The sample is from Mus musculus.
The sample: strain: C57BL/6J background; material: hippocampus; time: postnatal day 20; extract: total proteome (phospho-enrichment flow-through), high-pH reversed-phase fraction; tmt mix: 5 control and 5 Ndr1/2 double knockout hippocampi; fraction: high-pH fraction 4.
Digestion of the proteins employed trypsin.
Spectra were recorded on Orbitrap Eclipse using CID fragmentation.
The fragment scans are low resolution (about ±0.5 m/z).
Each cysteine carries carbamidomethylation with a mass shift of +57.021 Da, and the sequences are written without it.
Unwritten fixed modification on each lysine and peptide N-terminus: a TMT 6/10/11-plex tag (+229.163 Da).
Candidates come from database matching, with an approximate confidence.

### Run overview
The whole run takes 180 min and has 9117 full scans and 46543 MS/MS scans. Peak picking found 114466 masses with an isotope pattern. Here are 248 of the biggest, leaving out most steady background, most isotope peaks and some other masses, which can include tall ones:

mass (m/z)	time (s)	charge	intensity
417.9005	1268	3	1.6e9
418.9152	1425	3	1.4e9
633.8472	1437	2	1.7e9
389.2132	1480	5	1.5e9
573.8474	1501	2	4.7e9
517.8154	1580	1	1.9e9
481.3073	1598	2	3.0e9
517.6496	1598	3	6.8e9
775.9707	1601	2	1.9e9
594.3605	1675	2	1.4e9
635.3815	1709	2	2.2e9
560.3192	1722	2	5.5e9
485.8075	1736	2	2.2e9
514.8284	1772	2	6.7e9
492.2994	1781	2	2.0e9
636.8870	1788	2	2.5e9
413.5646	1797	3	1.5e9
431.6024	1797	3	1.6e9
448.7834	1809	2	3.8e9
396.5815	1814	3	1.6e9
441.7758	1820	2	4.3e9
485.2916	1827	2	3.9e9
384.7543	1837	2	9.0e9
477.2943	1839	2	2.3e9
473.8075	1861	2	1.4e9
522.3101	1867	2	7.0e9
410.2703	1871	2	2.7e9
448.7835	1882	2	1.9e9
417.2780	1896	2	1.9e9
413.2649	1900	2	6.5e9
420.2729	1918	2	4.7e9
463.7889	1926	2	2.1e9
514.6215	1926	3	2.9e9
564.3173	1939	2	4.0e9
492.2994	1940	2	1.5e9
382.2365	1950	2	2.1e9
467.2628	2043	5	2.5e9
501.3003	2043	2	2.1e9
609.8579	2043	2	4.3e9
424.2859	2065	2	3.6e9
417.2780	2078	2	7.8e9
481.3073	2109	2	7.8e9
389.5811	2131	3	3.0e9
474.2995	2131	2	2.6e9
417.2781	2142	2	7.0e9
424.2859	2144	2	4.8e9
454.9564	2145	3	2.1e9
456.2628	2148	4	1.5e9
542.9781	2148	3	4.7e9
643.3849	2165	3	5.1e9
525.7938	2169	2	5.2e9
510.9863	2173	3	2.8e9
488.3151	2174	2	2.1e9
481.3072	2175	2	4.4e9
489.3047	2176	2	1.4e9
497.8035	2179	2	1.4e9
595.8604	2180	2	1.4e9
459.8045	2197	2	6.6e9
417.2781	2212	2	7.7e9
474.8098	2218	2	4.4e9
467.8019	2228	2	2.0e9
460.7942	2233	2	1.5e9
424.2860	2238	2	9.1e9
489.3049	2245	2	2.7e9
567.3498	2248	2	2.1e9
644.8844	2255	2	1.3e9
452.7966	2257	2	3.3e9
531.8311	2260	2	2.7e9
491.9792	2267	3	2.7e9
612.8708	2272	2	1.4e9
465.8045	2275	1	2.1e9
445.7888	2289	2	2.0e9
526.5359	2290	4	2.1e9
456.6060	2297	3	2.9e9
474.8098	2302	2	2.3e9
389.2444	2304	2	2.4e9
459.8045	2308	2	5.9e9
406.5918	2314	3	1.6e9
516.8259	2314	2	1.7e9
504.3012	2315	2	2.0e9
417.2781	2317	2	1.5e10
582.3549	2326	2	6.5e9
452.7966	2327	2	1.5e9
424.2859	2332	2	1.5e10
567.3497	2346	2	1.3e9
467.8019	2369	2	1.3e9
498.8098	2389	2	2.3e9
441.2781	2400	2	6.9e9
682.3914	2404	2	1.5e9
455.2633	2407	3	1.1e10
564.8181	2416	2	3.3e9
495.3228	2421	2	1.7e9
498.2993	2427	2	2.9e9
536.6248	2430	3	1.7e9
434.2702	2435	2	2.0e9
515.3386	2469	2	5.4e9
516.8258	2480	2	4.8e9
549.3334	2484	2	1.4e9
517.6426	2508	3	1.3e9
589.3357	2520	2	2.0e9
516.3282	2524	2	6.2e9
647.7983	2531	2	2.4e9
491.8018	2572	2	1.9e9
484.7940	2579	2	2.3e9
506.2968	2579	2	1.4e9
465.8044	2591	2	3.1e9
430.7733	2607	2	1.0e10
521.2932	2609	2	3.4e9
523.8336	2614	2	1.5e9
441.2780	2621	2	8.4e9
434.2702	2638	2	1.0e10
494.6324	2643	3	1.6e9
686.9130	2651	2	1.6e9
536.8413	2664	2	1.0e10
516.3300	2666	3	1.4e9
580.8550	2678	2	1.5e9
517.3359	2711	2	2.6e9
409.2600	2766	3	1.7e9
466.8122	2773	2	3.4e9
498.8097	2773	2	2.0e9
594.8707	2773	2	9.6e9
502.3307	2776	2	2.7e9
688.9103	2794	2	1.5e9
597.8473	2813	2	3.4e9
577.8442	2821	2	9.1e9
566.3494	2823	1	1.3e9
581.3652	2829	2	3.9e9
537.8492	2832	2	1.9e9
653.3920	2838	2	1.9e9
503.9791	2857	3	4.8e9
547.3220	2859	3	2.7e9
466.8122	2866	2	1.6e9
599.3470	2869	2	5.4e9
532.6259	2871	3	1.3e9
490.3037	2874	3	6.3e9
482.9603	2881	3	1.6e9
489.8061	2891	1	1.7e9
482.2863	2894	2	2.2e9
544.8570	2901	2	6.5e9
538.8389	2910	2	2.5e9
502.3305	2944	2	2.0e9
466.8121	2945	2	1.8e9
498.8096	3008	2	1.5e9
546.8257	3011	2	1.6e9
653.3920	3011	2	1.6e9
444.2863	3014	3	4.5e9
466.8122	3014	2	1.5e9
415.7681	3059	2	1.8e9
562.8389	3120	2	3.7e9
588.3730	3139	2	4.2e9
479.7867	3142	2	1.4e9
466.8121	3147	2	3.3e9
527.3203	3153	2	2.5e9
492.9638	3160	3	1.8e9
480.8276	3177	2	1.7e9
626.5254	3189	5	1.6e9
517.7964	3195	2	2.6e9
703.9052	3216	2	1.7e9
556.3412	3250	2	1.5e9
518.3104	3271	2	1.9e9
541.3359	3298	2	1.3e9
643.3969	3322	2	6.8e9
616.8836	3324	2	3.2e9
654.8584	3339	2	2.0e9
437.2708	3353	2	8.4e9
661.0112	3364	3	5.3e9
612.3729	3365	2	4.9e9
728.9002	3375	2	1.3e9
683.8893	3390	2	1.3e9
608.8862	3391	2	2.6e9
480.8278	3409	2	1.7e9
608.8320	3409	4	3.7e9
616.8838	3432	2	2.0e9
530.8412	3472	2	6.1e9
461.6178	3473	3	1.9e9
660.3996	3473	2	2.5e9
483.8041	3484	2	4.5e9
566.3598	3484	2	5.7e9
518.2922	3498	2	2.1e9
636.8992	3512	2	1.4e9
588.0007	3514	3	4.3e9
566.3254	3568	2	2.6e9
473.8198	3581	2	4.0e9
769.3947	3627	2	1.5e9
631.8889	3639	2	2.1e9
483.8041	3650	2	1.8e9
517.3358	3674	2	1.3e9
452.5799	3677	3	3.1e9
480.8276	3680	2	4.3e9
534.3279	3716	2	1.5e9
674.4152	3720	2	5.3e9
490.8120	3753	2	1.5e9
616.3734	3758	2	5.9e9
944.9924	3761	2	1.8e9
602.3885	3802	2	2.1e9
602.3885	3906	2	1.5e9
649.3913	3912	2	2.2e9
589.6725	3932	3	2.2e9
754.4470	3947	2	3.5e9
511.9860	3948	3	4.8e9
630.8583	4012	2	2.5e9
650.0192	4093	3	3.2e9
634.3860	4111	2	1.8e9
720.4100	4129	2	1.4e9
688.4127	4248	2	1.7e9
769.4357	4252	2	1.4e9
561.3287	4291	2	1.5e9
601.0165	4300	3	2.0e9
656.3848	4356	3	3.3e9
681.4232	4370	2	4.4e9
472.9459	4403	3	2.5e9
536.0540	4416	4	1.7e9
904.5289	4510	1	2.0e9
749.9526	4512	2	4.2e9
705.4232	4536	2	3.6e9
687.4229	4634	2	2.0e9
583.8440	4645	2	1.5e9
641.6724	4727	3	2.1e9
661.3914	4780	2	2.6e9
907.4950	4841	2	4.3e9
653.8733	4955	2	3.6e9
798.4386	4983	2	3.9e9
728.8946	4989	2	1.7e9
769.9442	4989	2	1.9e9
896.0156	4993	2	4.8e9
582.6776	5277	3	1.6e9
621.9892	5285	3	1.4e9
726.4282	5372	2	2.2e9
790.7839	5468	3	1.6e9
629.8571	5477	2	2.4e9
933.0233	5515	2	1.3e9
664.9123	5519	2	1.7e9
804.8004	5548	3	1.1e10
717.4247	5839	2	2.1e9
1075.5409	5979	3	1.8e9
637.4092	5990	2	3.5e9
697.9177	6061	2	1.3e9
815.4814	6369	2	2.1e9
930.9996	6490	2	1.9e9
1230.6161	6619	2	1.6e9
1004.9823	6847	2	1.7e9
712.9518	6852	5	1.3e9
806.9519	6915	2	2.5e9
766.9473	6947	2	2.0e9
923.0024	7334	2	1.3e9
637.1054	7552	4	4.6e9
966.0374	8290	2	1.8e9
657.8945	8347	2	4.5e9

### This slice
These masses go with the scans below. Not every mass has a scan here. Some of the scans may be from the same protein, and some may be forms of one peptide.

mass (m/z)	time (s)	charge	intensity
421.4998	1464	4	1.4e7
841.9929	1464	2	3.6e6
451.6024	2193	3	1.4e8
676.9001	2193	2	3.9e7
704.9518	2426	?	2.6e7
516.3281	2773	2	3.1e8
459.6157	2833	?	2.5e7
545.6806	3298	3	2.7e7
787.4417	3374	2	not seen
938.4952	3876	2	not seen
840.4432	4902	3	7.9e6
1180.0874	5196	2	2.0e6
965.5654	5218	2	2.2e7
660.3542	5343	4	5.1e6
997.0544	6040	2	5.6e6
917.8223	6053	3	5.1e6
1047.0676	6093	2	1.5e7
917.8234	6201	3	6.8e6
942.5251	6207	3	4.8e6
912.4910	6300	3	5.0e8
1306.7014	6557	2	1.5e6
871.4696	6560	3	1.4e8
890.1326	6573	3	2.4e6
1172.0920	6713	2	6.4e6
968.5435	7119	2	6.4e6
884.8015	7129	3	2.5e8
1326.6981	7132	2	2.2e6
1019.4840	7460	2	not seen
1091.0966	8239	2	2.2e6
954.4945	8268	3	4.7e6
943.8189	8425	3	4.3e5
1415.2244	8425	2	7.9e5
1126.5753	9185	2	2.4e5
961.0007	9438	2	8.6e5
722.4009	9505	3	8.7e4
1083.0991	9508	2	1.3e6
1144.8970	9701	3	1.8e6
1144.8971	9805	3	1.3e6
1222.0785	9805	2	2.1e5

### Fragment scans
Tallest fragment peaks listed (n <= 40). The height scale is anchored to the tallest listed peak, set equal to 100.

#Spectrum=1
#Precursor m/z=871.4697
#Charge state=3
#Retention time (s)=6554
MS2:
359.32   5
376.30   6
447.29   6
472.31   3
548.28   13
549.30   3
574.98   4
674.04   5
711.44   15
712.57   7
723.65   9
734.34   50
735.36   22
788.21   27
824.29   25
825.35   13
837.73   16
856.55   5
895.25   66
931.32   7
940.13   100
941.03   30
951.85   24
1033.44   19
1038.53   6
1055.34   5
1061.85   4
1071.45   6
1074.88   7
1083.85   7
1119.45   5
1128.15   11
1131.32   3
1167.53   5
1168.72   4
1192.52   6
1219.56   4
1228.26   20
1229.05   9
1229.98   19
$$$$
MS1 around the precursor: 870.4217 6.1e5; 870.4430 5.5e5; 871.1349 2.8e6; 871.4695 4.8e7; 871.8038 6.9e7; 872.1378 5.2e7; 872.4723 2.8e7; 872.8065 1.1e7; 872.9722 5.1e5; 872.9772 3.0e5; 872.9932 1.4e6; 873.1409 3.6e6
Labelled peaks:
376.30	y1
447.29	y2
548.28	y3
711.44	y4
824.29	y5
1038.53	y7
1167.53	y8
940.13	y15++
472.31	b2
734.34	b4
574.98	b8++
674.04	b10++
723.65	b11++
788.21	b12++
837.73	b13++
895.25	b14++
951.85	b15++
1033.44	b16++
549.30	y3 M+1
712.57	y4 M+1
735.36	b4 M+1
825.35	y5 M+1
1168.72	y8 M+1
Likeliest peptide: EIFDSRGNPTVEVDLYTAK
Assignment confidence: near certain
Source protein: Alpha-enolase (Eno1, P17182)

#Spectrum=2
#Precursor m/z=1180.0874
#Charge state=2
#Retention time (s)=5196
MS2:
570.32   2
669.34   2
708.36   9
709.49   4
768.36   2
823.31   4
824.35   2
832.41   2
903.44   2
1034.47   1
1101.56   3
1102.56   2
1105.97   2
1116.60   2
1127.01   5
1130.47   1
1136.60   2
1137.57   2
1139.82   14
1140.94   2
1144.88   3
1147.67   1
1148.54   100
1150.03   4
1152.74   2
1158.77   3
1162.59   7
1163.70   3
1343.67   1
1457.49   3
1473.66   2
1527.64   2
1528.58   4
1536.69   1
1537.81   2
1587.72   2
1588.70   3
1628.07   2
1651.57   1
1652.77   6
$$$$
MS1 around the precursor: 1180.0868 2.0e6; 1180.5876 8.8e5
Labelled peaks:
708.36	y5
823.31	y6
1101.56	y8
832.41	b5
1536.69	b11
709.49	y5 M+1
824.35	y6 M+1
Likeliest peptide: M[+15.9949]QEVVANLQYDDGSGMK
Assignment confidence: very likely
Source protein: DNA damage-binding protein 1 (Ddb1, Q3U1J4)

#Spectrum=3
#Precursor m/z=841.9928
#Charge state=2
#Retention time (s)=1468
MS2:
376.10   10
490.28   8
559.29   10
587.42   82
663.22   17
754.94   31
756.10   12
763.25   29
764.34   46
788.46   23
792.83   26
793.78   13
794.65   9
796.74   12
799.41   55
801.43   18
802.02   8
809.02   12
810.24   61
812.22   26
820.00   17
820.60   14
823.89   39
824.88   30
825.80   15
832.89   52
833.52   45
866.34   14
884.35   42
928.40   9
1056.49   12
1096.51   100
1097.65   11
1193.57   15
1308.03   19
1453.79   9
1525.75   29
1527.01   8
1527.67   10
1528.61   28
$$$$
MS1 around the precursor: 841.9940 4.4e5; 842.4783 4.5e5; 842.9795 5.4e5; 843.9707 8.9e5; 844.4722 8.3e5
Labelled peaks:
376.10	y1
490.28	y2
884.35	y5
1096.51	y7
587.42	b1
799.41	b3
928.40	b4
1056.49	b5
1193.57	b6
866.34	y5-H2O
559.29	a1
832.89	prec-H2O++
1097.65	y7 M+1
Likeliest peptide: KPDEQHNK
Assignment confidence: near certain
Source protein: AKT-interacting protein (Aktip, Q64362)

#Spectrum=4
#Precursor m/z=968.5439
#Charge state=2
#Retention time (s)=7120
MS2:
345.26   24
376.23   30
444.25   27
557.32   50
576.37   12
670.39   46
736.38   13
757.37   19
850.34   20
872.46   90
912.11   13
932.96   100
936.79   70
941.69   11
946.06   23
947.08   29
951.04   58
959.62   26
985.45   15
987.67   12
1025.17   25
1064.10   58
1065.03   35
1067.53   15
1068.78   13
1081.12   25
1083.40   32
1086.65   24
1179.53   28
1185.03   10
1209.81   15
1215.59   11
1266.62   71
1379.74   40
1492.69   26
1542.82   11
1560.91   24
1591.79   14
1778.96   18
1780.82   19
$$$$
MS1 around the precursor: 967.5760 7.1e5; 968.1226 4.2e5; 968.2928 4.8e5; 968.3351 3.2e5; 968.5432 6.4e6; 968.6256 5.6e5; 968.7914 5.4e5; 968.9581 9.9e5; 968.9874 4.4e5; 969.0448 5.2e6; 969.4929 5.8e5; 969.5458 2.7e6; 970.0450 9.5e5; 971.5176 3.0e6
Labelled peaks:
376.23	y1
576.37	y3
736.38	y4
850.34	y5
1179.53	y8
1266.62	y9
1379.74	y10
1492.69	y11
1591.79	y12
345.26	b1
444.25	b2
557.32	b3
670.39	b4
757.37	b5
872.46	b6
985.45	b7
1086.65	b8
1560.91	b12
1542.82	b12-H2O
959.62	prec-H2O++
Likeliest peptide: DVLLSDLTNCTVK
Assignment confidence: near certain
Source protein: Tubulin-specific chaperone C (Tbcc, Q8VCN9)

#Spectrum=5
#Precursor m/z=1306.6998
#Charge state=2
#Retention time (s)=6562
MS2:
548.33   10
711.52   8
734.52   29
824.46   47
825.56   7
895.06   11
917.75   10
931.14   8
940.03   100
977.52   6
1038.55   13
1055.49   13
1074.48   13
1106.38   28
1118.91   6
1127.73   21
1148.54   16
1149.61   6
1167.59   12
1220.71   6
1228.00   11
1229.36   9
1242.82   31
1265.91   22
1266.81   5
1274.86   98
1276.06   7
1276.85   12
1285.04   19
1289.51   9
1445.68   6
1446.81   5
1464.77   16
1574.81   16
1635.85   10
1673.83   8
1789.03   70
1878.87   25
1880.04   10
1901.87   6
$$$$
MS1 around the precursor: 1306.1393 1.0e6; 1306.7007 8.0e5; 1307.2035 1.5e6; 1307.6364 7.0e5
Same neutral mass as scan 1, at another charge and at about the same time. Shared peaks include scan 1's b4, b14++, y3, y4, y5, y7, y8 and y15++.
Labelled peaks:
548.33	y3
711.52	y4
824.46	y5
1038.55	y7
1167.59	y8
1464.77	y11
1635.85	y13
1878.87	y15
940.03	y15++
1127.73	y18++
734.52	b4
977.52	b6
1148.54	b8
1445.68	b11
1574.81	b12
1673.83	b13
1789.03	b14
895.06	b14++
1901.87	b15
931.14	y15-H2O++
825.56	y5 M+1
1880.04	y15 M+1
Likeliest peptide: EIFDSRGNPTVEVDLYTAK
Assignment confidence: near certain
Source protein: Alpha-enolase (Eno1, P17182)

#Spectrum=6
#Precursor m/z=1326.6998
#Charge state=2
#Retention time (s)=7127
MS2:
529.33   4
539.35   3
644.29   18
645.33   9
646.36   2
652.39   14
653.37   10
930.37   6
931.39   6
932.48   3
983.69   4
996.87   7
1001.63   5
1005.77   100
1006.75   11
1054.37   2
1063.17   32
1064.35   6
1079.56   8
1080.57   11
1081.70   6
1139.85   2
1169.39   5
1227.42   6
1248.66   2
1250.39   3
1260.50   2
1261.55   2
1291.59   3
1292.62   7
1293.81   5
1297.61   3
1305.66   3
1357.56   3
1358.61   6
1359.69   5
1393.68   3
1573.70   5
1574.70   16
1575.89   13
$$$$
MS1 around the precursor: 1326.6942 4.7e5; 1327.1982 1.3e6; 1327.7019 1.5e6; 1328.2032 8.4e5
Labelled peaks:
539.35	y2
652.39	y3
1079.56	y7
1291.59	y9
529.33	b3
644.29	b4
1260.50	b9
1573.70	b12
645.33	b4 M+1
Likeliest peptide: SPDDPSRYITPDQLADLYK
Assignment confidence: very likely
Source protein: Alpha-enolase (Eno1, P17182)

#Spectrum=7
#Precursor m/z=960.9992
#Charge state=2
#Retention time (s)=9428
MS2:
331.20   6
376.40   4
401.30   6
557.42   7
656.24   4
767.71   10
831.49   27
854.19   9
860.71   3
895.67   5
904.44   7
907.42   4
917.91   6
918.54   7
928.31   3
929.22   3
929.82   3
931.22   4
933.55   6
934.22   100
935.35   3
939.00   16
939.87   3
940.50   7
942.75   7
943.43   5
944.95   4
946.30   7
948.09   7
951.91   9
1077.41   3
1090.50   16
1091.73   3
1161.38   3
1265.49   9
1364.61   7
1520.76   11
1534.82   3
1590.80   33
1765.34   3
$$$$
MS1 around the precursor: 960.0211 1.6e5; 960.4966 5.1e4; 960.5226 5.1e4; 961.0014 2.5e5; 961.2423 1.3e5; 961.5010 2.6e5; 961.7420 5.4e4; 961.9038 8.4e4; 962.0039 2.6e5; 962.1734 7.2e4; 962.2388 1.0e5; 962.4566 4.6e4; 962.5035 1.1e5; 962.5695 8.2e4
Labelled peaks:
401.30	y3
831.49	y7
1077.41	y9
1265.49	y11
1364.61	y12
1590.80	y14
331.20	b1
557.42	b3
656.24	b4
1090.50	b8
1520.76	b12
951.91	prec-H2O++
Likeliest peptide: TPEVSTMDAMLDLIR
Assignment confidence: near certain
Source protein: Excitatory amino acid transporter 3 (Slc1a1, P51906)

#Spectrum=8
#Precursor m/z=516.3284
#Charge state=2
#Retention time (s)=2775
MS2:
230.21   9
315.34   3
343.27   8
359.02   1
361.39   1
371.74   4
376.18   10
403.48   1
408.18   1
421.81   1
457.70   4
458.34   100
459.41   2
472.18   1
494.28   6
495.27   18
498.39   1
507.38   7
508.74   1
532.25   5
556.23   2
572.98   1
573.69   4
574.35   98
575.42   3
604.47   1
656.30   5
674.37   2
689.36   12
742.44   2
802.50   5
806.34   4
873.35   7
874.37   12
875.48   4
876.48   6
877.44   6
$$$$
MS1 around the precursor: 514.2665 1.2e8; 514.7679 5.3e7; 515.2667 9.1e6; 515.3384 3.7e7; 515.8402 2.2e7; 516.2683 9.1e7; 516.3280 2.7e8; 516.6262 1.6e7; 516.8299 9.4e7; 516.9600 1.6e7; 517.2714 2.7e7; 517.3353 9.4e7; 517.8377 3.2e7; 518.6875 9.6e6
Labelled peaks: nothing assigned
Likeliest peptide: no confident match

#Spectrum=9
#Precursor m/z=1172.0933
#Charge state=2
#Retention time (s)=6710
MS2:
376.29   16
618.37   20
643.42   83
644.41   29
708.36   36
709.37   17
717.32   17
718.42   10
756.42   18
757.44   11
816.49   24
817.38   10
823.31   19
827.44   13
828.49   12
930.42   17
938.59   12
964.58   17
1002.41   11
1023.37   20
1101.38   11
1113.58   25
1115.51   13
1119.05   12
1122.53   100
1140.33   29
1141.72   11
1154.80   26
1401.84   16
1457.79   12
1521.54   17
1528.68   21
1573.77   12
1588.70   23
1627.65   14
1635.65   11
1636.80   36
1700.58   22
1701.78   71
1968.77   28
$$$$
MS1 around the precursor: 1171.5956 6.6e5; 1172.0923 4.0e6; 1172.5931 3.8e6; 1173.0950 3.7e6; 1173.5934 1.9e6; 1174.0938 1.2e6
Compared with scan 2, the neutral mass is about 15.99 Da lighter. Shared peaks include scan 2's y5, y6 and y8. Shifted by that mass: scan 2's b5 to 816.49.
Labelled peaks:
376.29	y1
708.36	y5
823.31	y6
938.59	y7
1101.38	y8
618.37	b3
717.32	b4
816.49	b5
1635.65	b12
709.37	y5 M+1
718.42	b4 M+1
817.38	b5 M+1
Likeliest peptide: MQEVVANLQYDDGSGMK
Assignment confidence: very likely
Source protein: DNA damage-binding protein 1 (Ddb1, Q3U1J4)

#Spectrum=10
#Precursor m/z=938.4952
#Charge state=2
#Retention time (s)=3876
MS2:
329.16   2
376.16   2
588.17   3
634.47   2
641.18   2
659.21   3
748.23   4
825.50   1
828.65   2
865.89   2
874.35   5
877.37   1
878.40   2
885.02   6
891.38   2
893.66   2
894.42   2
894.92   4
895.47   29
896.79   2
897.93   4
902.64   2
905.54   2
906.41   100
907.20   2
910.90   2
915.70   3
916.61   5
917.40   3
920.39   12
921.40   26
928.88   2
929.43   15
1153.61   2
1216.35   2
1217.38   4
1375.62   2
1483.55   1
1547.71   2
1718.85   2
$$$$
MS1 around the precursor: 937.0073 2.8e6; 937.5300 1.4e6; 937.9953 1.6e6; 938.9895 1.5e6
Labelled peaks:
1216.35	y11
588.17	b4
659.21	b5
928.88	prec-H2O++
Likeliest peptide: VTASAPSGM[+15.9949]SQPLLDR with an M+1 precursor
Assignment confidence: toss-up
Source protein: Ephrin type-B receptor 3 (Ephb3, P54754), if the peptide is right

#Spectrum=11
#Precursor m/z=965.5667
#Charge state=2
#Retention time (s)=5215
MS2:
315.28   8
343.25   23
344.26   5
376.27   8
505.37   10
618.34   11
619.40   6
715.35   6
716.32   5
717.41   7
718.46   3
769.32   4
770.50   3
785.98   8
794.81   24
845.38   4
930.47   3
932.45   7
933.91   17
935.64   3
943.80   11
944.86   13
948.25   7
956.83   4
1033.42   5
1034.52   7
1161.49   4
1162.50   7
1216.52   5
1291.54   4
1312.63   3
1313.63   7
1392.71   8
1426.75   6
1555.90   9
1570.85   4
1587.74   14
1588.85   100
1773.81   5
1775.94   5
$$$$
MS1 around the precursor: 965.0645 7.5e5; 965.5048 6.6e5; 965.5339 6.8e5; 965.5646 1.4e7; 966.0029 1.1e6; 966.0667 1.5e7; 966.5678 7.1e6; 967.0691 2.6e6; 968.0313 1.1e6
Labelled peaks:
376.27	y1
505.37	y2
618.34	y3
717.41	y4
845.38	y5
932.45	y6
1033.42	y7
1161.49	y8
1587.74	y12
794.81	y12++
343.25	b1
769.32	b5
1312.63	b10
1570.85	y12-NH3
315.28	a1
718.46	y4 M+1
Likeliest peptide: IPVTEQTSQVIEK
Assignment confidence: near certain
Source protein: Endoplasmic reticulum junction formation protein lunapark (Lnpk, Q7TQ95)

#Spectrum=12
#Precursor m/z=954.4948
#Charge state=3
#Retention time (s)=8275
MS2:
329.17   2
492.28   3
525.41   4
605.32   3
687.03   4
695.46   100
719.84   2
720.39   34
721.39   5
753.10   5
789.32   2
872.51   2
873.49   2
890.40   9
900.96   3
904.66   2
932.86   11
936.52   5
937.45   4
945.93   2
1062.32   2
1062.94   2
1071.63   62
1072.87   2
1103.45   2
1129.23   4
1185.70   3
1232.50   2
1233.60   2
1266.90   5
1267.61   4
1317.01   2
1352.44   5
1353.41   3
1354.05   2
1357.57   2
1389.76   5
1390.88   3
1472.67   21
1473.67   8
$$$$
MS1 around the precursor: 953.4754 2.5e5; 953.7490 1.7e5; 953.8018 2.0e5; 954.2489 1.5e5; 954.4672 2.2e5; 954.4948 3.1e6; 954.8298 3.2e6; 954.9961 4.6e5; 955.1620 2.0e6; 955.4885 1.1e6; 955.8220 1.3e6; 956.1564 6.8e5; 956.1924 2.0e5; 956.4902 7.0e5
Labelled peaks:
525.41	y7++
1389.76	y10
695.46	y10++
1071.63	y16++
1129.23	y17++
1185.70	y18++
1267.61	y19++
492.28	b2
605.32	b3
720.39	b4
1472.67	b10
936.52	a6
890.40	y13-NH3++ or y13-H2O++
721.39	b4 M+1
1390.88	y10 M+1
1473.67	b10 M+1
Likeliest peptide: VYIDPFTYEDPNEAVREFAK
Assignment confidence: very likely
Source protein: Ephrin type-B receptor 3 (Ephb3, P54754) (or a close relative)

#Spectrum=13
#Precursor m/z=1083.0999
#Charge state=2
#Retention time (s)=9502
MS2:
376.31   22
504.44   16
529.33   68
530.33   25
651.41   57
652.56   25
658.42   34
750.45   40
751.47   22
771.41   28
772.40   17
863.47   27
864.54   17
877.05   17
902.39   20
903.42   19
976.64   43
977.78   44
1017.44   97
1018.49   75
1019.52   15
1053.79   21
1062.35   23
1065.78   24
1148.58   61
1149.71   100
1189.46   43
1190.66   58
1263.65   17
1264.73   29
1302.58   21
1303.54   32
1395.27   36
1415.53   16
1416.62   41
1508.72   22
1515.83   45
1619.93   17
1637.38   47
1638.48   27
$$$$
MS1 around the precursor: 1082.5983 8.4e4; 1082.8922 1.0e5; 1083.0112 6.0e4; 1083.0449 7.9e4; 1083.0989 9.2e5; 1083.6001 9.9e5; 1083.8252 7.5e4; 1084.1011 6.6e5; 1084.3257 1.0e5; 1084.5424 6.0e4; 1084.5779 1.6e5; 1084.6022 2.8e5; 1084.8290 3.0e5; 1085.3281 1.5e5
Labelled peaks:
376.31	y1
504.44	y2
651.41	y3
750.45	y4
863.47	y5
976.64	y6
1148.58	y8
1263.65	y9
529.33	b3
658.42	b4
771.41	b5
902.39	b6
1017.44	b7
1189.46	b9
1302.58	b10
530.33	b3 M+1
652.56	y3 M+1
751.47	y4 M+1
772.40	b5 M+1
864.54	y5 M+1
1018.49	b7 M+1
Likeliest peptide: ALDELMDGDIIVFQK
Assignment confidence: near certain
Source protein: Ubiquitin carboxyl-terminal hydrolase 7 (Usp7, Q6A4J8)

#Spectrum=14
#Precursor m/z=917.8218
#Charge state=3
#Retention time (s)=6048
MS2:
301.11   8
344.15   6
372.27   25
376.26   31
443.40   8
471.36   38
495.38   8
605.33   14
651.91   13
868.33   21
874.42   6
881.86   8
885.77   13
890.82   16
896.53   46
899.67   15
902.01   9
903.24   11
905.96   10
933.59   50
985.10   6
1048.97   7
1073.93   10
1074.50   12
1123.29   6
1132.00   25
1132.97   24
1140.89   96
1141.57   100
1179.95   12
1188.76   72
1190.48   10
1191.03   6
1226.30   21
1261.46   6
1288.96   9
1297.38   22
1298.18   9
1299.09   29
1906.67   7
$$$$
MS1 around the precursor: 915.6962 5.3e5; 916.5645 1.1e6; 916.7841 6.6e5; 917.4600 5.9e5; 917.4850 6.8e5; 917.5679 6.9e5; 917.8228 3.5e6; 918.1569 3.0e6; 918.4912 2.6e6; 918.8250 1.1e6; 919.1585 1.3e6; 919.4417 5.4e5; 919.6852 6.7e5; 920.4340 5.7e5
Labelled peaks: nothing assigned
Likeliest peptide: no confident match

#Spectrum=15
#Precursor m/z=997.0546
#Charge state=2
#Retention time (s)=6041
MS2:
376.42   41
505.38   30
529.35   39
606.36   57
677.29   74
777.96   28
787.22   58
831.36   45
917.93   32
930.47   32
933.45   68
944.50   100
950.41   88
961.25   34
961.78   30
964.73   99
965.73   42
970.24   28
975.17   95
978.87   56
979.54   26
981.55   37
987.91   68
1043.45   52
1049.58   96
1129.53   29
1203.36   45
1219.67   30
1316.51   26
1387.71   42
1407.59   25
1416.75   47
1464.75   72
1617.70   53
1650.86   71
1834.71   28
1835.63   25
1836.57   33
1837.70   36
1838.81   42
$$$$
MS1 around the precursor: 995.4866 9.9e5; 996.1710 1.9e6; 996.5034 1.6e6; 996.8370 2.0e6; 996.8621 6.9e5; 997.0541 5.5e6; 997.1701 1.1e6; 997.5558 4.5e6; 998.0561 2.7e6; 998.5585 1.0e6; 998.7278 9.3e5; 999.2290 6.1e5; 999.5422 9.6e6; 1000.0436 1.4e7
Labelled peaks:
376.42	y1
505.38	y2
606.36	y3
677.29	y4
950.41	y6
1049.58	y7
1219.67	y9
1407.59	y11
1464.75	y12
1650.86	y14
529.35	b3
831.36	b7
944.50	b8
1043.45	b9
1316.51	b11
1387.71	b12
1617.70	b14
987.91	prec-H2O++
Likeliest peptide: IGEGSTGIVCIATEK
Assignment confidence: near certain
Source protein: Serine/threonine-protein kinase PAK 5 (Pak5, Q8C015)

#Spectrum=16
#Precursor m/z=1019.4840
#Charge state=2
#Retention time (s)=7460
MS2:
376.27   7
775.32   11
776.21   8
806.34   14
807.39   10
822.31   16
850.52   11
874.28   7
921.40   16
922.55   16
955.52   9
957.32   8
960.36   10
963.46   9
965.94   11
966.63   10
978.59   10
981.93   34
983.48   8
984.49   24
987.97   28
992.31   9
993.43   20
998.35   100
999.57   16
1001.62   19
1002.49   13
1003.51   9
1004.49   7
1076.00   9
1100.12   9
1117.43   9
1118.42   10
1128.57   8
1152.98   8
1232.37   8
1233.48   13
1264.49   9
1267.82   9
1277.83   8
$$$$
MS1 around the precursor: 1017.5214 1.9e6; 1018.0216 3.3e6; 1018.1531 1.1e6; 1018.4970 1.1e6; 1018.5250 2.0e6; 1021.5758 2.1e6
Labelled peaks:
806.34	y6
921.40	y7
775.32	b4
1117.43	b7
1232.37	b8
984.49	b6-H2O
Likeliest peptide: NNW[+15.9949]DQVDDFNWLAR
Assignment confidence: long shot
Source protein: Tubulin-specific chaperone C (Tbcc, Q8VCN9), if the peptide is right

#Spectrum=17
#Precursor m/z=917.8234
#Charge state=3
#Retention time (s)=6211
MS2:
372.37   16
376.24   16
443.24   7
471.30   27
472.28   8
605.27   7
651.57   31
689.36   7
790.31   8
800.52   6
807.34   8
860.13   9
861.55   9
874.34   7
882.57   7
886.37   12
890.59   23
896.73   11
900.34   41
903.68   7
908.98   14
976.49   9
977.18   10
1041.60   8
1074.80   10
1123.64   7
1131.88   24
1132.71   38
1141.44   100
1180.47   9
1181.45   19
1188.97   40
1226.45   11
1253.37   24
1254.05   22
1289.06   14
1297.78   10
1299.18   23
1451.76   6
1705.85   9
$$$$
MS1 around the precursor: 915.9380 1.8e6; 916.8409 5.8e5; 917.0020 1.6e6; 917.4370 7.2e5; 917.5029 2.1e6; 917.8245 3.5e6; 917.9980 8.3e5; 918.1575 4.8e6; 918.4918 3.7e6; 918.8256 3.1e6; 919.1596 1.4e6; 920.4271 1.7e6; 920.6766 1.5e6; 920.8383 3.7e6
Labelled peaks:
376.24	y1
605.27	y3
977.18	y15++
1141.44	y19++
1226.45	y21++
372.37	b2
471.30	b3
886.37	b8
1188.97	b21++
443.24	a3
472.28	b3 M+1
Likeliest peptide: AAVP[+15.9949]SGASTGIYEALELRDNDK
Assignment confidence: long shot
Source protein: Alpha-enolase (Eno1, P17182), if the peptide is right

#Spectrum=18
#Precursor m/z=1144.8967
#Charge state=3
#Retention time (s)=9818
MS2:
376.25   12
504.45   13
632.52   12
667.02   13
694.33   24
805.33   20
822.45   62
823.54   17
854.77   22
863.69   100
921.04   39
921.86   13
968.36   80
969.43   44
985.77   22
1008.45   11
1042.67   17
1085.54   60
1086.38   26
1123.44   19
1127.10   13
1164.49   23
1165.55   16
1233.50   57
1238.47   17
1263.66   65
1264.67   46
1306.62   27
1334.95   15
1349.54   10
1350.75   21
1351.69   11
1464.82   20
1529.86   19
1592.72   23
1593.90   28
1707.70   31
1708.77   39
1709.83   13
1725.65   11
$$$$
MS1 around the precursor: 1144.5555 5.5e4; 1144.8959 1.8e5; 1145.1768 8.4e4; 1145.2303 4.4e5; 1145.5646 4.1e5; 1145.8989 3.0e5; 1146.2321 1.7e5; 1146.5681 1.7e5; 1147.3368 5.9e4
Labelled peaks:
376.25	y1
694.33	y3
822.45	y5
1008.45	y6
1123.44	y7
1238.47	y8
1725.65	y12
863.69	y12++
921.04	y13++
985.77	y14++
1085.54	y16++
1233.50	y19++
805.33	b5
968.36	b6
1164.49	b8
1263.66	b9
632.52	b9++
1350.75	b10
1592.72	b12
1707.70	b13
1334.95	b21++
1349.54	y9-NH3
823.54	y5 M+1
969.43	b6 M+1
1165.55	b8 M+1
1264.67	b9 M+1
1351.69	b10 M+1
Likeliest peptide: SFVQNYPVVSIEDPFDQDDWGAW[+3.9949]QK
Assignment confidence: very likely
Source protein: Alpha-enolase (Eno1, P17182)

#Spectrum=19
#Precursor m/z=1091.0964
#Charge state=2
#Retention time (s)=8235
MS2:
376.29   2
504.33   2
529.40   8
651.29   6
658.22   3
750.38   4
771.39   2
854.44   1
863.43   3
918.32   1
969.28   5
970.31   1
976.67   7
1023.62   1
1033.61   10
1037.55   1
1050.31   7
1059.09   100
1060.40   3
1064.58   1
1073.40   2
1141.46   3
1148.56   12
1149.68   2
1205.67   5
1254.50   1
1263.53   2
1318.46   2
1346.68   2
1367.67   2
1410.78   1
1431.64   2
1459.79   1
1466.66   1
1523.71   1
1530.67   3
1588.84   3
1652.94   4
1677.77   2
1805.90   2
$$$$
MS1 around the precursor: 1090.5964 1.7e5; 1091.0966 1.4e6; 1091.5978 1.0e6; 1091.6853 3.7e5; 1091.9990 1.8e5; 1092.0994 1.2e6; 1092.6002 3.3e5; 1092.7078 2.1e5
Relative to scan 13, this peptide measures about 15.99 Da heavier. Shared peaks include scan 13's y1, y2, y3, y4, y5, y6, y8 and y9. Shifted by that mass: scan 13's b7 to 1033.61, b9 to 1205.67.
Labelled peaks:
376.29	y1
504.33	y2
651.29	y3
750.38	y4
863.43	y5
976.67	y6
1148.56	y8
1263.53	y9
1652.94	y12
529.40	b3
658.22	b4
771.39	b5
1033.61	b7
1205.67	b9
1431.64	b11
1530.67	b12
1677.77	b13
1805.90	b14
1149.68	y8 M+1
Likeliest peptide: ALDELM[+15.9949]DGDIIVFQK
Assignment confidence: near certain
Source protein: Ubiquitin carboxyl-terminal hydrolase 7 (Usp7, Q6A4J8)

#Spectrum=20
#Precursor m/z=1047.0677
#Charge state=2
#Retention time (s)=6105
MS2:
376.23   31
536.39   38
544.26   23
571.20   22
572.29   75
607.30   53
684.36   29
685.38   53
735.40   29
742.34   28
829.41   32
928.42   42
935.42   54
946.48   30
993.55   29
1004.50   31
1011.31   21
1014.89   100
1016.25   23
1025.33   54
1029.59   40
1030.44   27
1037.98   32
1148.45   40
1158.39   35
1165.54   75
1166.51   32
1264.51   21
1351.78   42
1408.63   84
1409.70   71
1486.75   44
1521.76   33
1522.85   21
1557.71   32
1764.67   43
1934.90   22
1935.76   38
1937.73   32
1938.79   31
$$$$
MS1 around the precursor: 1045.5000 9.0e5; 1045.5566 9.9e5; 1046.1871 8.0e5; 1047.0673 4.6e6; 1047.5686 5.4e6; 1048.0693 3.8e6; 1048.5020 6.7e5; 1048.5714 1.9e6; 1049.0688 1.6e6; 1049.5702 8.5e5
Labelled peaks:
376.23	y1
536.39	y2
607.30	y3
735.40	y4
935.42	y6
1165.54	y8
1264.51	y9
1351.78	y10
1408.63	y11
1521.76	y12
1764.67	y14
572.29	b3
685.38	b4
742.34	b5
829.41	b6
928.42	b7
1029.59	b8
1486.75	b12
1557.71	b13
544.26	a3
1037.98	prec-H2O++
1030.44	b8 M+1
1166.51	y8 M+1
1409.70	y11 M+1
1522.85	y12 M+1
Likeliest peptide: VN[+0.9840]QIGSVTESLQACK
Assignment confidence: toss-up
Also possible: VNQ[+0.9840]IGSVTESLQACK (toss-up)
Source protein: Alpha-enolase (Eno1, P17182) (or a close relative)

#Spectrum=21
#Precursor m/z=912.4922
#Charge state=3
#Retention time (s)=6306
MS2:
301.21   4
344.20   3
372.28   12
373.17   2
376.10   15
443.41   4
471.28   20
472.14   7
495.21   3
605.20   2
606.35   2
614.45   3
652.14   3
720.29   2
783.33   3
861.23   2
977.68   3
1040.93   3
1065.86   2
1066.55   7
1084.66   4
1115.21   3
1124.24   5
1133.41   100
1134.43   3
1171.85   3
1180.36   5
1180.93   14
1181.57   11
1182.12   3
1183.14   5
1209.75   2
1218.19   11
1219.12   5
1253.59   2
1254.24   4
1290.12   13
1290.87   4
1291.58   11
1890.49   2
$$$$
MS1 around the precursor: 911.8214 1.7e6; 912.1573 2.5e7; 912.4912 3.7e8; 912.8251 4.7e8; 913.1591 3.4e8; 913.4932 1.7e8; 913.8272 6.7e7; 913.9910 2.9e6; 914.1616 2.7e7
Labelled peaks:
376.10	y1
605.20	y3
720.29	y4
495.21	y6++
1040.93	y17++
1084.66	y18++
1133.41	y19++
1218.19	y21++
301.21	b1
372.28	b2
471.28	b3
783.33	b7
1066.55	b19++
1180.93	b21++
1124.24	y19-H2O++
344.20	a2
443.41	a3
373.17	b2 M+1
472.14	b3 M+1
Likeliest peptide: AAVPSGASTGIYEALELRDNDK
Assignment confidence: near certain
Source protein: Alpha-enolase (Eno1, P17182)

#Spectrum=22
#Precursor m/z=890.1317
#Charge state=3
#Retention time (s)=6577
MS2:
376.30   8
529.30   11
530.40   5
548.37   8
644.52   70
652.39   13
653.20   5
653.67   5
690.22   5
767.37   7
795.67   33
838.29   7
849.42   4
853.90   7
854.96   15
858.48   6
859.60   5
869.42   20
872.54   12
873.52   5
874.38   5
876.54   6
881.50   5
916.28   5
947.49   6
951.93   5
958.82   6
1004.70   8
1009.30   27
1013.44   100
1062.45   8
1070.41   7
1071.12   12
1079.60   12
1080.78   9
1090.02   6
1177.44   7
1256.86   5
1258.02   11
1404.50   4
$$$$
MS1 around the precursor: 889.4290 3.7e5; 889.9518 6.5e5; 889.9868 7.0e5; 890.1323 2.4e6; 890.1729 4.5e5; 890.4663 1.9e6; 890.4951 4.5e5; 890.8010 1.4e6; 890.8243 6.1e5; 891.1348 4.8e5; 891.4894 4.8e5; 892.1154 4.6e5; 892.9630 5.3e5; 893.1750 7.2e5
Labelled peaks:
376.30	y1
652.39	y3
767.37	y4
1079.60	y7
1013.44	y15++
1070.41	y16++
529.30	b3
795.67	b12++
951.93	b15++
1009.30	b16++
530.40	b3 M+1
653.20	y3 M+1
1080.78	y7 M+1
Likeliest peptide: SPDDPSRYITP[+15.9949]DQLADLYK
Assignment confidence: long shot
Also possible: SPDDP[+15.9949]SRYITPDQLADLYK (long shot)
Source protein: Alpha-enolase (Eno1, P17182), if the peptide is right

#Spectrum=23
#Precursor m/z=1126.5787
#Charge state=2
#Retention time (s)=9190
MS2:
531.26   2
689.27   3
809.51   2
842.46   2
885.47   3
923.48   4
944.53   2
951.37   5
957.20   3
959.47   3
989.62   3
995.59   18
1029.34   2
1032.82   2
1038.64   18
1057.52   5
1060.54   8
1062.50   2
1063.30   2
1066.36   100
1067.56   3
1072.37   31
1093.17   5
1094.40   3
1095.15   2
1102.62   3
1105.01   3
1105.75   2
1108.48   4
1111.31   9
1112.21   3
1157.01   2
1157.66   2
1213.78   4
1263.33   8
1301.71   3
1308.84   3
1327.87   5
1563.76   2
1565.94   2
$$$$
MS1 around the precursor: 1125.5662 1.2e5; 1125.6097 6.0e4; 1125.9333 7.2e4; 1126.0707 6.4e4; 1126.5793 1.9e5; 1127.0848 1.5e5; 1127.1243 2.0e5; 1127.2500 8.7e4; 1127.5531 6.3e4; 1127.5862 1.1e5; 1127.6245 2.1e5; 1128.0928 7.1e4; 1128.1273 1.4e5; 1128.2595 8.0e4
Labelled peaks:
689.27	y6
951.37	y8
1066.36	y9
944.53	b7
1057.52	b8
1301.71	b10
1563.76	b12
Likeliest peptide: ETSINGLLEDFDNISVTR
Assignment confidence: very likely
Source protein: Serine/threonine-protein kinase PAK 5 (Pak5, Q8C015)

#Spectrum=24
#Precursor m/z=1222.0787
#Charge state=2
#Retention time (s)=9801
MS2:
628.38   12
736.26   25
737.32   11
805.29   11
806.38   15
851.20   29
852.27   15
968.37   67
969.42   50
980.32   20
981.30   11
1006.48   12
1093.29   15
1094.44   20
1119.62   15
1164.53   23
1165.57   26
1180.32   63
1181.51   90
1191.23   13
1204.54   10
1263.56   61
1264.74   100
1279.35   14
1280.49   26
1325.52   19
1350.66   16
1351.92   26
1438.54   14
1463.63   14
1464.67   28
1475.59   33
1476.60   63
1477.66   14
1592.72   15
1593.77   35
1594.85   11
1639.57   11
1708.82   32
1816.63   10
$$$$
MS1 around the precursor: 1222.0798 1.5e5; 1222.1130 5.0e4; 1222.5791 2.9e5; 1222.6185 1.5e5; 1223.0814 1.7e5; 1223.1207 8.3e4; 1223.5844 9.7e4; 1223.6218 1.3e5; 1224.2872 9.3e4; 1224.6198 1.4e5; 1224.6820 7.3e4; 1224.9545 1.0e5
Relative to scan 18, the neutral mass is about 989.53 Da lighter. The two peak together, so the shorter may have broken off the longer in the ion source. Recurring here: that scan's b5, b6, b8, b9, b10 and b12. Moved by the same mass: scan 18's y12 to 736.26 (y6 here).
Labelled peaks:
736.26	y6
851.20	y7
980.32	y8
1093.29	y9
1180.32	y10
1279.35	y11
1475.59	y13
805.29	b5
968.37	b6
1164.53	b8
1263.56	b9
1350.66	b10
1463.63	b11
1592.72	b12
737.32	y6 M+1
852.27	y7 M+1
969.42	b6 M+1
981.30	y8 M+1
Likeliest peptide: SFVQNYPVVSIEDPFDQDD
Assignment confidence: very likely
Source protein: Alpha-enolase (Eno1, P17182)

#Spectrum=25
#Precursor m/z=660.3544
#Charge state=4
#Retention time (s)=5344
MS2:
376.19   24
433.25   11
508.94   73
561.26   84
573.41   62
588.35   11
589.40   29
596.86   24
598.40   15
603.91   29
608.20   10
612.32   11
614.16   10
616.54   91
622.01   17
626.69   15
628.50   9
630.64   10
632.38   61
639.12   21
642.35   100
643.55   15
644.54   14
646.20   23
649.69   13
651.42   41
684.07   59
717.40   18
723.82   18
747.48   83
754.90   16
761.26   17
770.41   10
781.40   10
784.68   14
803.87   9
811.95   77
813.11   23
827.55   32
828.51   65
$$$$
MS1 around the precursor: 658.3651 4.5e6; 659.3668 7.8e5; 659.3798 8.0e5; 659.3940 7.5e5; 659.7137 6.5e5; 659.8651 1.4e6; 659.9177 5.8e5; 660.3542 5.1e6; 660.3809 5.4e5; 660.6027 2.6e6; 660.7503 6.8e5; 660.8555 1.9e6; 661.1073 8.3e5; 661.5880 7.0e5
Labelled peaks:
376.19	y1
589.40	y3
508.94	y7++
630.64	y9++
723.82	y10++
781.40	y11++
608.20	b4
596.86	b9++
747.48	b11++
811.95	b12++
684.07	b16+++
573.41	y12+++ or y8++
761.26	y5 or y17+++
Likeliest peptide: GAYSLSIRDWDEVRGDNVK
Assignment confidence: near certain
Source protein: Tyrosine-protein kinase Yes (Yes1, Q04736)

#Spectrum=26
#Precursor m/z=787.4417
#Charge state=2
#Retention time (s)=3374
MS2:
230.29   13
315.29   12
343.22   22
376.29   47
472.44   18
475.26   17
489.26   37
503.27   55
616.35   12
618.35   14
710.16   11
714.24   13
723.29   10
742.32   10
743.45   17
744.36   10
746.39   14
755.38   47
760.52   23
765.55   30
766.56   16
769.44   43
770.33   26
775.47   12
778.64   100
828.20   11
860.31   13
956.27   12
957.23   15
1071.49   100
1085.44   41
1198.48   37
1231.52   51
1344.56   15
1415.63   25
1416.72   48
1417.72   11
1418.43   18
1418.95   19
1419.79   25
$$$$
Labelled peaks:
376.29	y1
489.26	y2
618.35	y3
746.39	y4
860.31	y5
1071.49	y7
1231.52	y8
616.35	y8++
343.22	b1
503.27	b2
714.24	b4
828.20	b5
956.27	b6
1085.44	b7
1198.48	b8
315.29	a1
475.26	a2
778.64	prec-H2O++
Likeliest peptide: LCPNNQEIK
Assignment confidence: near certain
Source protein: Protein TANC1 (Tanc1, Q0VGY8)

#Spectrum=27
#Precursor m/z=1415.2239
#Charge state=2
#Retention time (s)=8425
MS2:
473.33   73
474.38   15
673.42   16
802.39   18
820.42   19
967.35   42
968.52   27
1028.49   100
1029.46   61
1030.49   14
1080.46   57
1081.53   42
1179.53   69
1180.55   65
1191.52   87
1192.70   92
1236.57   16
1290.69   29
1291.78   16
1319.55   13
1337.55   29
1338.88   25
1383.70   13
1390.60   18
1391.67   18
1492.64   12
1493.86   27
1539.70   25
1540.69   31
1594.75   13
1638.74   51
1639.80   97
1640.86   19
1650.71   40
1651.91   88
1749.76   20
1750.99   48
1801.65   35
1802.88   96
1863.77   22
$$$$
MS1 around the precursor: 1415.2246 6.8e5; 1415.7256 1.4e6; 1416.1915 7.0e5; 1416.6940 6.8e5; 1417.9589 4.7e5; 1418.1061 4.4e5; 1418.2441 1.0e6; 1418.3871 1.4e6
Labelled peaks:
473.33	y2
673.42	y4
802.39	y5
1028.49	y7
1191.52	y8
1290.69	y9
1492.64	y11
1650.71	y13
1749.76	y14
820.42	b5
967.35	b6
1080.46	b7
1179.53	b8
1236.57	b9
1337.55	b10
1539.70	b12
1638.74	b13
1319.55	b10-H2O
1390.60	b11-H2O
474.38	y2 M+1
968.52	b6 M+1
1029.46	y7 M+1
1081.53	b7 M+1
1291.78	y9 M+1
1391.67	b11-H2O M+1
Likeliest peptide: DPNTYFIVGTAMVYPEEAEPK
Assignment confidence: near certain
Source protein: DNA damage-binding protein 1 (Ddb1, Q3U1J4)

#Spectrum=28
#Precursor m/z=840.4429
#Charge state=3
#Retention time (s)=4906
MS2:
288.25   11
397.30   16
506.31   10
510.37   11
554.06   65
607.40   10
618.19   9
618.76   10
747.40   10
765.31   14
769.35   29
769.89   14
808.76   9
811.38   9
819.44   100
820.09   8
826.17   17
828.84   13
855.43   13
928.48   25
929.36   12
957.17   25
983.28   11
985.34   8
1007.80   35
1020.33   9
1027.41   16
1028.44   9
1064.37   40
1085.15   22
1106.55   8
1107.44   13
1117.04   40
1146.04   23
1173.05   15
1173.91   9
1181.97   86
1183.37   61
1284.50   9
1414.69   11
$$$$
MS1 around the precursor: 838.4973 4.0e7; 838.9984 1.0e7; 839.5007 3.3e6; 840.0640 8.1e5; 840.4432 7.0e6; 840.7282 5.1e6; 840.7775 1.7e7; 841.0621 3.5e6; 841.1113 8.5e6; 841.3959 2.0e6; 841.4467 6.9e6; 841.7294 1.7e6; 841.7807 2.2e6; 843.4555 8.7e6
Labelled peaks:
397.30	y5++
510.37	y7++
1106.55	y8
554.06	y8++
618.76	y9++
957.17	y15++
1007.80	y16++
1064.37	y17++
506.31	b2
607.40	b3
765.31	b5
1027.41	b7
1284.50	b9
928.48	b6 or y14++
1028.44	b7 M+1
Likeliest peptide: YLTGTYVQEESPEGGRFK
Assignment confidence: near certain
Source protein: Arf-GAP with GTPase, ANK repeat and PH domain-containing protein 3 (Agap3, Q8VHH5) (or a close relative)

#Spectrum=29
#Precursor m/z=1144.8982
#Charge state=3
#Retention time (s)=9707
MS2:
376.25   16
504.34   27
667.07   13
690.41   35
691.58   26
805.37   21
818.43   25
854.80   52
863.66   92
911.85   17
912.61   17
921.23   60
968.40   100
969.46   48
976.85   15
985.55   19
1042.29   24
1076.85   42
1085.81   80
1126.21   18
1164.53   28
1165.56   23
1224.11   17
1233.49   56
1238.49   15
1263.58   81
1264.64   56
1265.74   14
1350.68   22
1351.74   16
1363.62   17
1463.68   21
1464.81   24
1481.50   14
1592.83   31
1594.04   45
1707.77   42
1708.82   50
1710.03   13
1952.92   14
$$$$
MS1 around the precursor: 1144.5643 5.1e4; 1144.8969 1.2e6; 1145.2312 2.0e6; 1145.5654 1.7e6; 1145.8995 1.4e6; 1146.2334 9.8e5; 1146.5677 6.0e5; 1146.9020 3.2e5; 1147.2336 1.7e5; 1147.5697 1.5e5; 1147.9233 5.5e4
The same precursor as scan 18, but 2 min earlier. A modification may sit on another residue here, which would move the fragments between the two sites. Shared peaks include that scan's b13, y1, y8, y12++, y13++, y14++, y16++ and y19++.
Labelled peaks:
376.25	y1
504.34	y2
690.41	y3
818.43	y5
1238.49	y8
1481.50	y10
863.66	y12++
921.23	y13++
985.55	y14++
1042.29	y15++
1085.81	y16++
1233.49	y19++
805.37	b5
968.40	b6
1164.53	b8
1263.58	b9
1350.68	b10
1463.68	b11
1592.83	b12
1707.77	b13
854.80	b13++
911.85	y13-H2O++
1126.21	y17-H2O++
1224.11	y19-H2O++
969.46	b6 M+1
1165.56	b8 M+1
1264.64	b9 M+1
1351.74	b10 M+1
Likeliest peptide: SFVQNYPVVSIEDPFDQDDW[+3.9949]GAWQK
Assignment confidence: very likely
Source protein: Alpha-enolase (Eno1, P17182)

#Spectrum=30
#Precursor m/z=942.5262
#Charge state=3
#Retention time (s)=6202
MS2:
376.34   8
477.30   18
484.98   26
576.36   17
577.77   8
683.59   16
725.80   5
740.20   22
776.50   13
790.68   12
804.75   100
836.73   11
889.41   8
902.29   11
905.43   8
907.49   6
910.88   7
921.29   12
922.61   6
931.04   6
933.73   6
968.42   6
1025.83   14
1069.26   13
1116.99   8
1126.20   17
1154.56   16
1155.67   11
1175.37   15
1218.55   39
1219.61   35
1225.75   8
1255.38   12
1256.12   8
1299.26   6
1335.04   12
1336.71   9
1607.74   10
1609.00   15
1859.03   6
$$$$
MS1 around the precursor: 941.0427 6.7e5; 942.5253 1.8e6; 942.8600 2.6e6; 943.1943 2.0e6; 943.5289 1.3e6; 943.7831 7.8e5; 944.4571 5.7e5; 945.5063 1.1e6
Labelled peaks:
376.34	y1
477.30	y2
576.36	y3
776.50	y5
905.43	y6
1218.55	y9
836.73	y13++
1255.38	y21++
968.42	b7
484.98	b7++
1154.56	b9
577.77	b9++
683.59	b11++
740.20	b12++
1607.74	b13
1025.83	b17++
1069.26	b18++
1175.37	b20++
1225.75	b21++
804.75	b13++ or y20+++
1155.67	b9 M+1
1219.61	y9 M+1
Likeliest peptide: SPVLRADSVPNLEPSEESLVTK
Assignment confidence: near certain
Source protein: Endoplasmic reticulum junction formation protein lunapark (Lnpk, Q7TQ95)

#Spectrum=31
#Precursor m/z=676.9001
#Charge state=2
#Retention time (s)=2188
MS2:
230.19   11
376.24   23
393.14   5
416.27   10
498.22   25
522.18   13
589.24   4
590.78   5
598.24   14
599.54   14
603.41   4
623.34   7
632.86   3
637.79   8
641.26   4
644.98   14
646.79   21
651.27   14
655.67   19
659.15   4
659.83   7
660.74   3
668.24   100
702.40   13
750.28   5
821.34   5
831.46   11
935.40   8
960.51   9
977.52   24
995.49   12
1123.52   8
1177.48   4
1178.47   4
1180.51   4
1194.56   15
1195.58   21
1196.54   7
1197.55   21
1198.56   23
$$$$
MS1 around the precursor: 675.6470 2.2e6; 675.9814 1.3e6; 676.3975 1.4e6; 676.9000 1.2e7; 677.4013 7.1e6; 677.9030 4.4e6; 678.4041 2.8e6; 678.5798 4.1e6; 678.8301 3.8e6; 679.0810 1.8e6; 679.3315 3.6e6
Labelled peaks:
376.24	y1
603.41	y3
702.40	y4
831.46	y5
416.27	y5++
960.51	y6
393.14	b1
522.18	b2
651.27	b3
750.28	b4
821.34	b5
977.52	b6
623.34	a3
668.24	prec-H2O++
Likeliest peptide: YEEVARK
Assignment confidence: near certain
Source protein: Tropomyosin alpha-3 chain (Tpm3, P21107) (or a close relative)

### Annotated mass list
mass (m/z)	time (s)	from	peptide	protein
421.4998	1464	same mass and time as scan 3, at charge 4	KPDEQHNK	Aktip
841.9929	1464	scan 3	KPDEQHNK	Aktip
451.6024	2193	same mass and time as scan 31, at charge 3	YEEVARK	Tpm3 (or a close relative)
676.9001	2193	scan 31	YEEVARK	Tpm3 (or a close relative)
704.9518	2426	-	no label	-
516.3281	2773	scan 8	no label	-
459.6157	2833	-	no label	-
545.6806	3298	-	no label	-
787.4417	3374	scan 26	LCPNNQEIK	Tanc1
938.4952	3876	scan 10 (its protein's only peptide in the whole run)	VTASAPSGM[+15.9949]SQPLLDR with an M+1 precursor (only a guess)	Ephb3, if the peptide is right (rests on one peptide)
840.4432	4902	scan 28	YLTGTYVQEESPEGGRFK	Agap3 (or a close relative)
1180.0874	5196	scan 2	M[+15.9949]QEVVANLQYDDGSGMK	Ddb1
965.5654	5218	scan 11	IPVTEQTSQVIEK	Lnpk
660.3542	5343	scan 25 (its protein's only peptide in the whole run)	GAYSLSIRDWDEVRGDNVK	Yes1 (rests on one peptide)
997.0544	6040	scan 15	IGEGSTGIVCIATEK	Pak5
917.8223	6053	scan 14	no label	-
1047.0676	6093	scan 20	VN[+0.9840]QIGSVTESLQACK (site uncertain)	Eno1 (or a close relative)
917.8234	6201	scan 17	AAVP[+15.9949]SGASTGIYEALELRDNDK (only a guess)	Eno1, if the peptide is right
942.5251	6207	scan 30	SPVLRADSVPNLEPSEESLVTK	Lnpk
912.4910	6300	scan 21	AAVPSGASTGIYEALELRDNDK	Eno1
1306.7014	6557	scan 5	EIFDSRGNPTVEVDLYTAK	Eno1
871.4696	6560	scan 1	EIFDSRGNPTVEVDLYTAK	Eno1
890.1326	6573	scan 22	SPDDPSRYITP[+15.9949]DQLADLYK (only a guess)	Eno1, if the peptide is right
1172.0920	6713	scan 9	MQEVVANLQYDDGSGMK	Ddb1
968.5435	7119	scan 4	DVLLSDLTNCTVK	Tbcc
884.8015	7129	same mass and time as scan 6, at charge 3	SPDDPSRYITPDQLADLYK	Eno1
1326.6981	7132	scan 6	SPDDPSRYITPDQLADLYK	Eno1
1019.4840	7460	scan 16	NNW[+15.9949]DQVDDFNWLAR (only a guess)	Tbcc, if the peptide is right
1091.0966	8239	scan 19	ALDELM[+15.9949]DGDIIVFQK	Usp7
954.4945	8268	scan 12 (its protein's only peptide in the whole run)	VYIDPFTYEDPNEAVREFAK	Ephb3 (or a close relative) (rests on one peptide)
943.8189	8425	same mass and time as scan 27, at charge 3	DPNTYFIVGTAMVYPEEAEPK	Ddb1
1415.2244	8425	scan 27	DPNTYFIVGTAMVYPEEAEPK	Ddb1
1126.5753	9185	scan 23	ETSINGLLEDFDNISVTR	Pak5
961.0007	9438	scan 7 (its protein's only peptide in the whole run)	TPEVSTMDAMLDLIR	Slc1a1 (rests on one peptide)
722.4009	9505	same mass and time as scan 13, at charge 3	ALDELMDGDIIVFQK	Usp7
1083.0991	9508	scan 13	ALDELMDGDIIVFQK	Usp7
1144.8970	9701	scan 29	SFVQNYPVVSIEDPFDQDDW[+3.9949]GAWQK	Eno1
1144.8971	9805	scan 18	SFVQNYPVVSIEDPFDQDDWGAW[+3.9949]QK	Eno1
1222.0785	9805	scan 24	SFVQNYPVVSIEDPFDQDD	Eno1

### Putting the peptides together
- Scans 1, 5, 6, 18, 20, 21, 24 and 29: 6 peptides of Alpha-enolase (Eno1, P17182). These scans cover residues 10-28, 33-54, 263-306 and 344-358 of its 434 residues. 1 of the peptides could also come from a close relative. Scans 17 and 22 may belong here too.
- Scans 2, 9 and 27: 2 peptides of DNA damage-binding protein 1 (Ddb1, Q3U1J4). These scans cover residues 824-844 and 1105-1121 of its 1140 residues.
- Scans 11 and 30: 2 peptides of Endoplasmic reticulum junction formation protein lunapark (Lnpk, Q7TQ95). These scans cover residues 366-378 and 404-425 of its 425 residues.
- Scans 15 and 23: 2 peptides of Serine/threonine-protein kinase PAK 5 (Pak5, Q8C015). These scans cover residues 79-96 and 455-469 of its 719 residues.